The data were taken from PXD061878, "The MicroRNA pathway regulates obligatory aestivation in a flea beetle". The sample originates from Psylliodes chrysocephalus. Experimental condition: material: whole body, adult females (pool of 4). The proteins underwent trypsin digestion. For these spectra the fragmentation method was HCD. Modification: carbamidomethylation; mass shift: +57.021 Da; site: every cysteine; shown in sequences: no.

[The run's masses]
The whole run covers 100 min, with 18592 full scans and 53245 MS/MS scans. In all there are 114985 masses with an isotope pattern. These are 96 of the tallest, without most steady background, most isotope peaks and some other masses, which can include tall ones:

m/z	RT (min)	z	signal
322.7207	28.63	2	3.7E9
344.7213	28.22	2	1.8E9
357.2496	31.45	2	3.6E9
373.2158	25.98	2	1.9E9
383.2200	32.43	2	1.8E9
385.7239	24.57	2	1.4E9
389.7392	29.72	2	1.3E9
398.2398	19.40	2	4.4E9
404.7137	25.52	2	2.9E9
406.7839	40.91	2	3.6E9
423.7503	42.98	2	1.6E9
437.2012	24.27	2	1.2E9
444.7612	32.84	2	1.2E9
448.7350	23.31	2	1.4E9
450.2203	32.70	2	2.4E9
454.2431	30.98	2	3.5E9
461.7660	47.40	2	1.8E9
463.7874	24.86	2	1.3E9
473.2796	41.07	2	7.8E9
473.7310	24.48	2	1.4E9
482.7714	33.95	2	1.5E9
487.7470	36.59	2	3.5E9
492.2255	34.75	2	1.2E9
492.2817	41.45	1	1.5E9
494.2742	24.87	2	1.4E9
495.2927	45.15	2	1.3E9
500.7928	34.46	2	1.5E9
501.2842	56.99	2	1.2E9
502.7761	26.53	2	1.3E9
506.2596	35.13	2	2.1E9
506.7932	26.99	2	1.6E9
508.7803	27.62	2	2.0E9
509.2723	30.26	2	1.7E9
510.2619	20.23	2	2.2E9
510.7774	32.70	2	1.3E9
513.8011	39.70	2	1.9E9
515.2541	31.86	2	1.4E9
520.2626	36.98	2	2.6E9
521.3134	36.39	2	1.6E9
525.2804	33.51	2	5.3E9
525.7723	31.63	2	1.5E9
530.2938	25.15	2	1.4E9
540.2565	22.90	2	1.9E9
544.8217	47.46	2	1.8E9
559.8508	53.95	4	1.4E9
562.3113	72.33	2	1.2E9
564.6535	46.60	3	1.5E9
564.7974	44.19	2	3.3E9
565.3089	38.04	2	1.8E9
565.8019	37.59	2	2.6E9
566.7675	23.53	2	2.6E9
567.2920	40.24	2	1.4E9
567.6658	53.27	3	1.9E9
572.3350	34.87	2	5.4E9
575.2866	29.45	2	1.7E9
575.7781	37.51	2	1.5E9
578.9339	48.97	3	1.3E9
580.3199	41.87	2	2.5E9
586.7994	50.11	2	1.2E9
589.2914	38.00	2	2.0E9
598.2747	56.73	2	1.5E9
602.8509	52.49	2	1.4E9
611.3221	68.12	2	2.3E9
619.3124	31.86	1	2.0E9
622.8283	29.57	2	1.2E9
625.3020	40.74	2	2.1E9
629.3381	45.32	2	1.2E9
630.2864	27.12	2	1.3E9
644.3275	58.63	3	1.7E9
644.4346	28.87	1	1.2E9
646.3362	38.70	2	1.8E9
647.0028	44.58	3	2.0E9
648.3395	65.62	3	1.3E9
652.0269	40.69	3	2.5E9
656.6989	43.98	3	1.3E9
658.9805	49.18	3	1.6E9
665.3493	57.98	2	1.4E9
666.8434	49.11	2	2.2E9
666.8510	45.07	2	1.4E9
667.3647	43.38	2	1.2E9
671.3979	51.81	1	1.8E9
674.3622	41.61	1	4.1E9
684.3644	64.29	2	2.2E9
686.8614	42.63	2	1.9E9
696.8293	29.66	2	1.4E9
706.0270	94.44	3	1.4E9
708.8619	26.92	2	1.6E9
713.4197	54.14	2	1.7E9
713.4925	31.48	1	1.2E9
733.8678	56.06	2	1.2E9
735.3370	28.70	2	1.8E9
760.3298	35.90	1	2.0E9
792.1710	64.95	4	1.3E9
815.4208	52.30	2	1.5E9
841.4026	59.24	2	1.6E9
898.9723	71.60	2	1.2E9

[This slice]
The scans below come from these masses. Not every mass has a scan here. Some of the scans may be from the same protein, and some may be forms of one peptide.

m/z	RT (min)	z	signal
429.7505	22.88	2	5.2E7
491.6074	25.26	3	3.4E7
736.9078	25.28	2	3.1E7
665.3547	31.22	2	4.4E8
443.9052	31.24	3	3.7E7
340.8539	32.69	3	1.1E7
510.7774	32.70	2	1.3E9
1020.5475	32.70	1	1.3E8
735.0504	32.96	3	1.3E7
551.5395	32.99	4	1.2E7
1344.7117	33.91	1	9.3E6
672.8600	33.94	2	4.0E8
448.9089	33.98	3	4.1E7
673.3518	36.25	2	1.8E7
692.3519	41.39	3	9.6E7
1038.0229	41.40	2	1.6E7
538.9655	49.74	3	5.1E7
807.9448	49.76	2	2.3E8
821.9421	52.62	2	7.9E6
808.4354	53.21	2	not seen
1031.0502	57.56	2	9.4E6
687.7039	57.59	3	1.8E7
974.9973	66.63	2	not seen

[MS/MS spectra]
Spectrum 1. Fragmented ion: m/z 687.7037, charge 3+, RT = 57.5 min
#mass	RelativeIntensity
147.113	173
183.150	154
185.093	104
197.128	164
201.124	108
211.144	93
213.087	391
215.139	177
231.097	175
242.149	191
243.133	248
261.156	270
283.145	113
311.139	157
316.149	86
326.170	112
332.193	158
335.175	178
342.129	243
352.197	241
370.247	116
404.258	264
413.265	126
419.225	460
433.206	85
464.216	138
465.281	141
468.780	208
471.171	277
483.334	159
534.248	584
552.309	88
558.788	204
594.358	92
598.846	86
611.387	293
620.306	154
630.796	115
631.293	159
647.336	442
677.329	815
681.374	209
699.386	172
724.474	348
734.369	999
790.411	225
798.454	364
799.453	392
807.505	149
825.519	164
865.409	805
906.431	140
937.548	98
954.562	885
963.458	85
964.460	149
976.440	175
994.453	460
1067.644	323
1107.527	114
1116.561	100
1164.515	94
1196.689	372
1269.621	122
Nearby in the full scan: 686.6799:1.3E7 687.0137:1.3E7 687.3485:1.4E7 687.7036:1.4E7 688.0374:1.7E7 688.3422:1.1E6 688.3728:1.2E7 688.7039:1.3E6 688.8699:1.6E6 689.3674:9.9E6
Best hit: KLQIQITELEMSLDSANK
Confidence in the match: high, 99%
Assignments: 147.113 y1, 201.124 internal SL, 213.087 internal TE-H2O, 231.097 internal TE, 242.149 internal LQ, 243.133 internal EL, 261.156 y2, 316.149 internal SLD, 332.193 y3, 370.247 b3, 404.258 b7-H2O^2, 413.265 b7^2, 419.225 y4, 433.206 y8^2, 468.780 b8-H2O^2, 483.334 b4, 534.248 y5, 594.358 b5-NH3, 598.846 b10^2, 611.387 b5, 647.336 y6, 724.474 b6, 734.369 y7, 807.505 b7-H2O, 825.519 b7, 865.409 y8, 954.562 b8, 976.440 y9-H2O, 994.453 y9, 1067.644 b9, 1107.527 y10, 1196.689 b10
Apparently also in the isolation window: TIHISFVPDEEIGGVEGMK [z=3] - 215.139 b2, 335.175 y3, 352.197 b3, 464.216 y4, 465.281 b4, 620.306 y6, 677.329 y7, 699.386 b6, 790.411 y8, 798.454 b7

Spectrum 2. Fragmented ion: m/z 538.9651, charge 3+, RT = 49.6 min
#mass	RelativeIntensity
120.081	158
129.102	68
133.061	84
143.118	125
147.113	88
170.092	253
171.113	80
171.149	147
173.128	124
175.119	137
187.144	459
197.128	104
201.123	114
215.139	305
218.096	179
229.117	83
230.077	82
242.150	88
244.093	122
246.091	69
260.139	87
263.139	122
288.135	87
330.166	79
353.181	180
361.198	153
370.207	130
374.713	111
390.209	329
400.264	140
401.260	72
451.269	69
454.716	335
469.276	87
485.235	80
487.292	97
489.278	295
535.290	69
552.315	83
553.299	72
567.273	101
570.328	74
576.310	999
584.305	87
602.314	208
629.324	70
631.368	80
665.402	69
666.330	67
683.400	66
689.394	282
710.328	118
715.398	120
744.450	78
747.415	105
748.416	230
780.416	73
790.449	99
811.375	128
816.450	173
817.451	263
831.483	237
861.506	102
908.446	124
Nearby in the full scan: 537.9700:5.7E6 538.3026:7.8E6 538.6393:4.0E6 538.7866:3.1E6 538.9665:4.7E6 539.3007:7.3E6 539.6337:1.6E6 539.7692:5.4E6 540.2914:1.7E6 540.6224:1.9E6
Best hit: QLQVTLDQLSVSQR
Confidence in the match: high, 99%
Assignments: 175.119 y1, 242.150 b2, 330.166 internal TLD, 353.181 b3-NH3, 370.207 b3, 390.209 y3, 451.269 b4-H2O, 469.276 b4, 489.278 y4, 552.315 b5-H2O, 553.299 b5-NH3, 570.328 b5, 576.310 y5, 665.402 b6-H2O, 689.394 y6, 780.416 b7-H2O, 817.451 y7

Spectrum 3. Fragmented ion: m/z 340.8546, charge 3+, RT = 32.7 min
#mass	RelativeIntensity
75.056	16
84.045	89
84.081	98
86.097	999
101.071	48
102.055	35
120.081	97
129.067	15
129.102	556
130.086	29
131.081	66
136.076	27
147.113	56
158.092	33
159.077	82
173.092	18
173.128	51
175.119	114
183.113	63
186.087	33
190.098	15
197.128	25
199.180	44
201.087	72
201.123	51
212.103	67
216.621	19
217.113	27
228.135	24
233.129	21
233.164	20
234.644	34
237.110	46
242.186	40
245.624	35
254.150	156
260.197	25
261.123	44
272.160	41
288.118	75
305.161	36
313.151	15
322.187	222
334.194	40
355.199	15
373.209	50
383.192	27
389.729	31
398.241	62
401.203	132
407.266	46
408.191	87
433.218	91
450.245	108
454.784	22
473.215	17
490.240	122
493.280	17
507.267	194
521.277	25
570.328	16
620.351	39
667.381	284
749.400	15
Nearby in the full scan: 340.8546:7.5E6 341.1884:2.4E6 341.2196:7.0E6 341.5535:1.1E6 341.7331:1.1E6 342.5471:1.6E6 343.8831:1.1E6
Best hit: LSAELGQFR
Confidence in the match: high, 99%
Assignments: 84.045 imm. E-H2O, 86.097 imm. L/I, 101.071 imm. Q, 102.055 imm. E, 120.081 imm. F, 131.081 internal SA-CO, 158.092 y1-NH3, 159.077 internal SA, 173.092 internal AE-CO, 173.128 a2, 175.119 y1, 183.113 b2-H2O, 186.087 internal GQ, 201.087 internal AE, 201.123 b2, 217.113 y3-NH3^2, 245.624 y4-NH3^2, 254.150 b3-H2O, 272.160 b3, 288.118 internal SAE, 305.161 y2-NH3, 322.187 y2, 373.209 a4, 383.192 b4-H2O, 401.203 b4, 433.218 y3-NH3, 450.245 y3, 490.240 y4-NH3, 507.267 y4, 620.351 y5, 749.400 y6

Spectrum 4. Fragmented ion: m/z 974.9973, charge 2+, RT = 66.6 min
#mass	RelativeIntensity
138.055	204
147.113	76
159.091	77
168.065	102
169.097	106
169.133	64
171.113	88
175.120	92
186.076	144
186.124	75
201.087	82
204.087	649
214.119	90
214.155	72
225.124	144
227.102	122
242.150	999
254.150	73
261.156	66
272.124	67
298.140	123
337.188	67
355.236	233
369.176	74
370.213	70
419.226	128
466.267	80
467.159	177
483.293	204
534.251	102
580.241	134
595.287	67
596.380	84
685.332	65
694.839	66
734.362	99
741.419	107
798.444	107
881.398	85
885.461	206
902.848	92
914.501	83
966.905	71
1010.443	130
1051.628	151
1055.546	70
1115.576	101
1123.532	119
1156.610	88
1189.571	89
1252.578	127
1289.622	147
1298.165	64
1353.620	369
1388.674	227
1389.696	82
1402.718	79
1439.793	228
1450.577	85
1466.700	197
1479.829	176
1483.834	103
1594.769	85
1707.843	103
Relative to scan 1, this peptide measures about 112.11 Da lighter. Shared peaks include scan 1's y1, y2, y4, y5 and y7.
Best hit: LQIQITELEM[Oxidation]SLDSANK
Confidence in the match: high, 99%
Assignments: 147.113 y1, 214.155 a2, 225.124 b2-NH3, 242.150 b2, 261.156 y2, 355.236 b3, 419.226 y4, 466.267 b4-NH3, 483.293 b4, 534.251 y5, 596.380 b5, 734.362 y7, 881.398 y8, 1010.443 y9, 1123.532 y10, 1252.578 y11, 1289.622 y12-CH4SO, 1353.620 y12, 1466.700 y13, 1594.769 y14, 1707.843 y15

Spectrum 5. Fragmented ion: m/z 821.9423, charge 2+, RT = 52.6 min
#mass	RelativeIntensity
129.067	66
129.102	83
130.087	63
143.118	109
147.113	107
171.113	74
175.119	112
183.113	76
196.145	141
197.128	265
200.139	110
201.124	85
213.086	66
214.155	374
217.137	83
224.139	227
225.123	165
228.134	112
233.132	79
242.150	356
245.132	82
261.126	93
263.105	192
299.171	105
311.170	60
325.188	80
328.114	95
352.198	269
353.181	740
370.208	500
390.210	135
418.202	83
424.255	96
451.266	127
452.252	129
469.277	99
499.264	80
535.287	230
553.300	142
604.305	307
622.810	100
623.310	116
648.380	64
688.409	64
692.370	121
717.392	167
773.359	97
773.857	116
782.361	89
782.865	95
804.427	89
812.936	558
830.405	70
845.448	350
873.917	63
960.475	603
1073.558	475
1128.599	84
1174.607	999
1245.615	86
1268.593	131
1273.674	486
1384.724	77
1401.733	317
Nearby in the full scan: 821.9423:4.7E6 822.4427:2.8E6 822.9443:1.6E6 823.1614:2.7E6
Compared with scan 2, the neutral mass is about 28.00 Da heavier. Recurring here: that scan's b2, b3, b4, y1 and y3. Moved by the same mass: scan 2's y5 to 604.305, y6 to 717.392, y7 to 845.448.
Best hit: QLQVTLDQLS[Formyl]VSQR
Confidence in the match: medium, 70%
Also possible: QLQVTLDQLSVS[Formyl]QR (very low, 15%)
Assignments (best match): 175.119 y1, 183.113 internal VT-H2O, 200.139 internal QV-CO, 201.124 internal VT, 214.155 a2, 224.139 b2-H2O, 225.123 b2-NH3, 228.134 internal QV, 242.150 b2, 352.198 b3-H2O, 353.181 b3-NH3, 370.208 b3, 390.210 y3, 451.266 b4-H2O, 452.252 b4-NH3, 469.277 b4, 553.300 b5-NH3, 604.305 y5, 692.370 y12-H2O^2, 717.392 y6, 812.936 p-H2O^2, 845.448 y7, 960.475 y8, 1073.558 y9, 1174.607 y10, 1273.674 y11, 1401.733 y12

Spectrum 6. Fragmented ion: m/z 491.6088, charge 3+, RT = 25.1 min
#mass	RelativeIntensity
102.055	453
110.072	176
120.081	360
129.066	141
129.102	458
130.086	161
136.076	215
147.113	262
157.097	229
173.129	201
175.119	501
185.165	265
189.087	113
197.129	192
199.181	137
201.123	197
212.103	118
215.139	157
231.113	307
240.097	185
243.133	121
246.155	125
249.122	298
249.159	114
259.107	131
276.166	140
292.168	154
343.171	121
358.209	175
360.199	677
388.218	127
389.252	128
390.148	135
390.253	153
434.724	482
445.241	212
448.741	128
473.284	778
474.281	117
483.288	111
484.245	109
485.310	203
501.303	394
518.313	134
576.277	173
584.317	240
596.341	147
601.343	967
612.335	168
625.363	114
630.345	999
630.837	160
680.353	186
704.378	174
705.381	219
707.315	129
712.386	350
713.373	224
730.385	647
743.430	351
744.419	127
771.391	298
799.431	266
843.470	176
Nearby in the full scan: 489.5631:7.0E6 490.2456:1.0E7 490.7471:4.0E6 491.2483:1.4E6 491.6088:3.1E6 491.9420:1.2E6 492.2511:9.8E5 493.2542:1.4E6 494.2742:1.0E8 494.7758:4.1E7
Best hit: KATSIEIEQLNAR
Confidence in the match: high, 99%
Assignments: 102.055 imm. E, 173.129 internal SI-CO, 175.119 y1, 189.087 internal TS, 201.123 internal SI, 215.139 internal IE-CO, 243.133 internal IE, 246.155 y2, 343.171 y3-NH3, 360.199 y3, 388.218 b4, 473.284 y4, 483.288 b5-H2O, 501.303 b5, 584.317 y5-NH3, 601.343 y5, 612.335 b6-H2O, 630.345 b6, 730.385 y6, 743.430 b7, 843.470 y7

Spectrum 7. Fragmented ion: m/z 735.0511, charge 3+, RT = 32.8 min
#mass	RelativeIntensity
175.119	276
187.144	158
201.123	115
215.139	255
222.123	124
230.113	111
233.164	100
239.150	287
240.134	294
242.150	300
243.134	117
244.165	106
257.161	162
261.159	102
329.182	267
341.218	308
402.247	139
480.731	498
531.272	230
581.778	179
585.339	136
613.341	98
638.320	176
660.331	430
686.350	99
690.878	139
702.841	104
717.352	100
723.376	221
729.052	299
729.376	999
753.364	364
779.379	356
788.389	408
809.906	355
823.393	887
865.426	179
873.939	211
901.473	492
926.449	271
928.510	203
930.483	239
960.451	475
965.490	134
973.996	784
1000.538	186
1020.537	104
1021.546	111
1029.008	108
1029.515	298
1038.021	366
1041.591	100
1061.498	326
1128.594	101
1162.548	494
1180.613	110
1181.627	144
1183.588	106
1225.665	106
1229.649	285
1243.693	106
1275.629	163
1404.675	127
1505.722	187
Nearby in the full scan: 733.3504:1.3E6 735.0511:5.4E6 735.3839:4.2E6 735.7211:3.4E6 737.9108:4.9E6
Best hit: KQSLQLTEITTHYEEVQR
Confidence in the match: high, 99%
Assignments: 175.119 y1, 187.144 internal LT-CO, 201.123 internal SL, 215.139 internal LT, 239.150 b2-H2O, 240.134 b2-NH3, 242.150 internal LQ, 243.134 internal EI, 257.161 b2, 329.182 internal QSL, 402.247 y3, 480.731 y7^2, 581.778 y9^2, 585.339 b5, 613.341 b11-H2O^2, 638.320 y10^2, 660.331 y5, 690.878 b12^2, 702.841 y11^2, 729.052 p-H2O^3, 729.376 p-NH3^3, 753.364 y12^2, 809.906 y13^2, 823.393 y6, 865.426 y14-NH3^2, 873.939 y14^2, 928.510 b8, 930.483 y15^2, 960.451 y7, 973.996 y16^2, 1029.008 y17-H2O^2, 1029.515 y17-NH3^2, 1038.021 y17^2, 1041.591 b9, 1061.498 y8, 1162.548 y9, 1243.693 b11, 1275.629 y10, 1404.675 y11, 1505.722 y12

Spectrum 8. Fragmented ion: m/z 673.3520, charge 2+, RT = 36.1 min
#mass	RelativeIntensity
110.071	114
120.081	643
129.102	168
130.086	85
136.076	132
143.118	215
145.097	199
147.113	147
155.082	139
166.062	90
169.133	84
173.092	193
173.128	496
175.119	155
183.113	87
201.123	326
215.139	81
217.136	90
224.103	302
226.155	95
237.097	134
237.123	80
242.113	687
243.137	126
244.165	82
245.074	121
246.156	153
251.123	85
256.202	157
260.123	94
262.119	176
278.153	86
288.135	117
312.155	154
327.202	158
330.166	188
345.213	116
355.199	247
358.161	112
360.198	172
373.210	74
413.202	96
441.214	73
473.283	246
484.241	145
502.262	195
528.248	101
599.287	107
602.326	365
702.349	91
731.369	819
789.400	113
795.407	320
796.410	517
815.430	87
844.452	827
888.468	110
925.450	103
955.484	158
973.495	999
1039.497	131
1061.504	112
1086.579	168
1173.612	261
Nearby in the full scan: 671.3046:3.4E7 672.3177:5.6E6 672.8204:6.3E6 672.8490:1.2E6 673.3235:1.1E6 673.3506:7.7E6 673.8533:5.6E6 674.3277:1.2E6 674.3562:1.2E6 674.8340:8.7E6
Relative to scan 6, this peptide measures about 127.12 Da lighter. Recurring here: scan 6's y1, y2, y3 and y4.
Best hit: ATSIEIEQ[Deamidated]LNAR
Confidence in the match: high, 99%
Assignments: 145.097 a2, 155.082 b2-H2O, 173.092 b2, 173.128 internal SI-CO, 175.119 y1, 183.113 internal SI-H2O, 201.123 internal SI, 242.113 b3-H2O, 246.156 y2, 260.123 b3, 312.155 internal SIE-H2O, 330.166 internal SIE, 345.213 a4, 355.199 b4-H2O, 360.198 y3, 373.210 b4, 473.283 y4, 484.241 b5-H2O, 602.326 y5, 731.369 y6, 844.452 y7, 955.484 y8-H2O, 973.495 y8, 1086.579 y9, 1173.612 y10

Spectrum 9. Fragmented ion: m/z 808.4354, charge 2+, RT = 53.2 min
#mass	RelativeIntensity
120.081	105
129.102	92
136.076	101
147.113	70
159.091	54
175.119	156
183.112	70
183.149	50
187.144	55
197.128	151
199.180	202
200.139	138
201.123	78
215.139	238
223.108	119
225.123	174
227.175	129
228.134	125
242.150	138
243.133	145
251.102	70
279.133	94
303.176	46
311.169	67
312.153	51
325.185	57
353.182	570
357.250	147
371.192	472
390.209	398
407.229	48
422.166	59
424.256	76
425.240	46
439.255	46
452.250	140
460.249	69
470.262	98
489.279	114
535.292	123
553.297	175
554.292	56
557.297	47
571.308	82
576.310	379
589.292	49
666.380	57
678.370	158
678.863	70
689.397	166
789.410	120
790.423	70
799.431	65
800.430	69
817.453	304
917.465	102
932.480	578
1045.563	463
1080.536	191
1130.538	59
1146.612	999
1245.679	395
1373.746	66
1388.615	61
Against scan 2, the neutral mass is about 0.98 Da heavier. The peaks in common include that scan's y1, y3, y4, y5, y6 and y7. Moved by the same mass: scan 2's b2 to 243.133, b3 to 371.192, b4 to 470.262, b5 to 571.308.
Best hit: Q[Deamidated]LQVTLDQLSVSQR
Confidence in the match: high, 98%
Assignments: 175.119 y1, 183.112 internal VT-H2O, 200.139 internal QV-CO, 201.123 internal VT, 215.139 a2, 225.123 b2-H2O, 228.134 internal QV, 242.150 internal LQ, 243.133 b2, 303.176 y2, 353.182 b3-H2O, 371.192 b3, 390.209 y3, 452.250 b4-H2O, 470.262 b4, 489.279 y4, 553.297 b5-H2O, 571.308 b5, 576.310 y5, 666.380 b6-H2O, 678.370 y12-H2O^2, 678.863 y12-NH3^2, 689.397 y6, 800.430 y7-NH3, 817.453 y7, 932.480 y8, 1045.563 y9, 1146.612 y10, 1245.679 y11, 1373.746 y12

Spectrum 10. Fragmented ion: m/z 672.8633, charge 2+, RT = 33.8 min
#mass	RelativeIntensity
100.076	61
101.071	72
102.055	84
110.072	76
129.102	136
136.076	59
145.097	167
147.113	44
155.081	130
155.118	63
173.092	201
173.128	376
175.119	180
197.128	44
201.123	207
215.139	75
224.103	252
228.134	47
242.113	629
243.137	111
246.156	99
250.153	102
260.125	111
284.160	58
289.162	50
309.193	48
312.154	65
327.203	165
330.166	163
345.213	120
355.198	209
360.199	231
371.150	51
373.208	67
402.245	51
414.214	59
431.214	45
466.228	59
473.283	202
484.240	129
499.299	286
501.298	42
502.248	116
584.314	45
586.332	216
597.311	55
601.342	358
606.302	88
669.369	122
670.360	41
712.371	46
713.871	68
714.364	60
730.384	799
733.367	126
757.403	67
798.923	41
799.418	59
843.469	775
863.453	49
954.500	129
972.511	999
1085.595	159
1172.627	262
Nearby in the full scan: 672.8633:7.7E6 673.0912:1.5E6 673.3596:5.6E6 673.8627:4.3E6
Against scan 8, the neutral mass is about 0.98 Da lighter. Recurring here: scan 8's b2, b3, b4, y1, y2, y3 and y4. Shifted by that mass: that scan's y5 to 601.342, y6 to 730.384, y7 to 843.469, y8 to 972.511, y9 to 1085.595.
Best hit: ATSIEIEQLNAR
Confidence in the match: fairly high, 90%
Assignments: 101.071 imm. Q, 102.055 imm. E, 145.097 a2, 155.081 b2-H2O, 173.092 b2, 173.128 internal SI-CO, 175.119 y1, 201.123 internal SI, 228.134 internal LN, 242.113 b3-H2O, 246.156 y2, 260.125 b3, 312.154 internal SIE-H2O, 330.166 internal SIE, 345.213 a4, 355.198 b4-H2O, 360.199 y3, 373.208 b4, 431.214 internal TSIE, 473.283 y4, 484.240 b5-H2O, 502.248 b5, 584.314 y5-NH3, 601.342 y5, 712.371 y6-H2O, 730.384 y6, 843.469 y7, 954.500 y8-H2O, 972.511 y8, 1085.595 y9, 1172.627 y10

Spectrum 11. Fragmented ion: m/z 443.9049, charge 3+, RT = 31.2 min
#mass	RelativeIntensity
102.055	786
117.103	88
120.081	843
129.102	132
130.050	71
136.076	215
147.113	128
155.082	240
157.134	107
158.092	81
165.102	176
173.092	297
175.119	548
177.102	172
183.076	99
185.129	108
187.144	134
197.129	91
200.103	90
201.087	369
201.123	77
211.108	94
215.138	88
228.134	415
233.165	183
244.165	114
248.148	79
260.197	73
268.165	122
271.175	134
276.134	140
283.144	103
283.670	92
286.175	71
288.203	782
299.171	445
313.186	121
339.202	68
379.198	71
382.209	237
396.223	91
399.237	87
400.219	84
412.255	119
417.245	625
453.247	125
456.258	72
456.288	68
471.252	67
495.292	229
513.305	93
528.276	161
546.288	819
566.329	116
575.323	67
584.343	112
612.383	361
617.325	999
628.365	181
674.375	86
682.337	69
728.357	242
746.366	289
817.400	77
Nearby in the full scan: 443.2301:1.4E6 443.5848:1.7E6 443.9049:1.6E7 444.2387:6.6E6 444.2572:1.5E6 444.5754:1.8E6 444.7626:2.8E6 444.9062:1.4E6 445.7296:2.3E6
Best hit: VQALTAEAEEIR
Confidence in the match: high, 99%
Assignments: 102.055 imm. E, 155.082 internal TA-H2O, 157.134 internal AL-CO, 158.092 y1-NH3, 173.092 internal TA, 175.119 y1, 183.076 internal AE-H2O, 185.129 internal AL, 187.144 internal LT-CO, 197.129 internal LT-H2O, 200.103 internal QA, 201.087 internal AE, 211.108 b2-NH3, 215.138 internal LT, 228.134 b2, 268.165 internal ALT-H2O, 271.175 a3, 286.175 internal ALT, 288.203 y2, 299.171 b3, 313.186 internal QAL, 399.237 y3-H2O, 400.219 y3-NH3, 412.255 b4, 417.245 y3, 495.292 b5-H2O, 513.305 b5, 528.276 y4-H2O, 546.288 y4, 566.329 b6-H2O, 584.343 b6, 617.325 y5, 728.357 y6-H2O, 746.366 y6, 817.400 y7

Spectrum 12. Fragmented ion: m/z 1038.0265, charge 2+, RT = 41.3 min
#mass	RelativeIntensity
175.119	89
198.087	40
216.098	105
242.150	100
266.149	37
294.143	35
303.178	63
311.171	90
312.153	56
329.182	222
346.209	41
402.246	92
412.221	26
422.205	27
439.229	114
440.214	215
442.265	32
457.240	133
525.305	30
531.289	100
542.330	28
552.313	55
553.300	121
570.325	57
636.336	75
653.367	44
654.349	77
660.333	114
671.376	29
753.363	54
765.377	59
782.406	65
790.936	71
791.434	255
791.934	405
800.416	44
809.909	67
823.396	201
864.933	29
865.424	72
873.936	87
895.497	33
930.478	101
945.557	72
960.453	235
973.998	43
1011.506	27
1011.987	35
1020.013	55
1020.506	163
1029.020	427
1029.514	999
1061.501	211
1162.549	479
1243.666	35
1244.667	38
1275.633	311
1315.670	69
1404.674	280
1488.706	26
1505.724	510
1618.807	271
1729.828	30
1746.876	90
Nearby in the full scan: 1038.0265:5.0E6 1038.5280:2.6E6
Relative to scan 7, this peptide measures about 128.09 Da lighter. Shared peaks include that scan's y10, y11, y12, y12^2, y13^2, y14^2, y15^2 and y16^2. Shifted by that mass: scan 7's b5 to 457.240 (b4 here), b8 to 800.416 (b7 here).
Best hit: QSLQLTEITTHYEEVQR
Confidence in the match: high, 99%
Assignments: 175.119 y1, 198.087 b2-H2O, 216.098 b2, 242.150 internal LQ, 303.178 y2, 311.171 b3-H2O, 312.153 b3-NH3, 329.182 b3, 402.246 y3, 439.229 b4-H2O, 440.214 b4-NH3, 442.265 internal SLQL, 457.240 b4, 531.289 y4, 542.330 a5, 552.313 b5-H2O, 553.300 b5-NH3, 570.325 b5, 653.367 b6-H2O, 654.349 b6-NH3, 660.333 y5, 671.376 b6, 753.363 y12^2, 782.406 b7-H2O, 800.416 b7, 809.909 y13^2, 823.396 y6, 864.933 y14-H2O^2, 865.424 y14-NH3^2, 873.936 y14^2, 895.497 b8-H2O, 930.478 y15^2, 960.453 y7, 973.998 y16^2, 1029.020 p-H2O^2, 1029.514 p-NH3^2, 1061.501 y8, 1162.549 y9, 1275.633 y10, 1404.674 y11, 1488.706 y12-NH3, 1505.724 y12, 1618.807 y13, 1729.828 y14-NH3, 1746.876 y14

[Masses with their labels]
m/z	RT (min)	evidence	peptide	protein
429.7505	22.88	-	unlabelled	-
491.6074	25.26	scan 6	KATSIEIEQLNAR	Paramyosin (A0A9P0GES1)
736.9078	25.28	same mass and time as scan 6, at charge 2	KATSIEIEQLNAR	Paramyosin (A0A9P0GES1)
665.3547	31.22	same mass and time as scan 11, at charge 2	VQALTAEAEEIR	Paramyosin (A0A9P0GES1)
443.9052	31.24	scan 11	VQALTAEAEEIR	Paramyosin (A0A9P0GES1)
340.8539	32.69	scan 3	LSAELGQFR	Paramyosin (A0A9P0GES1)
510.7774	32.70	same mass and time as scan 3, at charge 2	LSAELGQFR	Paramyosin (A0A9P0GES1)
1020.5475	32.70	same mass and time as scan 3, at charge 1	LSAELGQFR	Paramyosin (A0A9P0GES1)
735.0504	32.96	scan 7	KQSLQLTEITTHYEEVQR	Paramyosin (A0A9P0GES1)
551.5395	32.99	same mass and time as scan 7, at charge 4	KQSLQLTEITTHYEEVQR	Paramyosin (A0A9P0GES1)
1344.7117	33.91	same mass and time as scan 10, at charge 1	ATSIEIEQLNAR	Paramyosin (A0A9P0GES1)
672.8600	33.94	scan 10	ATSIEIEQLNAR	Paramyosin (A0A9P0GES1)
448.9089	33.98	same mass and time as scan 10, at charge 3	ATSIEIEQLNAR	Paramyosin (A0A9P0GES1)
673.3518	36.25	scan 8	ATSIEIEQ[Deamidated]LNAR	Paramyosin (A0A9P0GES1)
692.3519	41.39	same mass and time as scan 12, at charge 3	QSLQLTEITTHYEEVQR	Paramyosin (A0A9P0GES1)
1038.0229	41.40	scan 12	QSLQLTEITTHYEEVQR	Paramyosin (A0A9P0GES1)
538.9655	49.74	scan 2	QLQVTLDQLSVSQR	Paramyosin (A0A9P0GES1)
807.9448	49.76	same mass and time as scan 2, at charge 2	QLQVTLDQLSVSQR	Paramyosin (A0A9P0GES1)
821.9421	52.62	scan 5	QLQVTLDQLS[Formyl]VSQR (site uncertain)	Paramyosin (A0A9P0GES1)
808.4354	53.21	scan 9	Q[Deamidated]LQVTLDQLSVSQR	Paramyosin (A0A9P0GES1)
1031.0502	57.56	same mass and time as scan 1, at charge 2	KLQIQITELEMSLDSANK	Paramyosin (A0A9P0GES1)
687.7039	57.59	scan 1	KLQIQITELEMSLDSANK	Paramyosin (A0A9P0GES1)
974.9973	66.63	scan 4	LQIQITELEM[Oxidation]SLDSANK	Paramyosin (A0A9P0GES1)

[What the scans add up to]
- Scans 1, 2, 3, 4, 5, 6, 7, 8, 9, 10, 11 and 12: 9 peptides of Paramyosin (PSYICH_LOCUS13448, A0A9P0GES1). These scans cover residues 489-497, 516-528, 546-563, 574-605 and 607-618 of its 878 residues.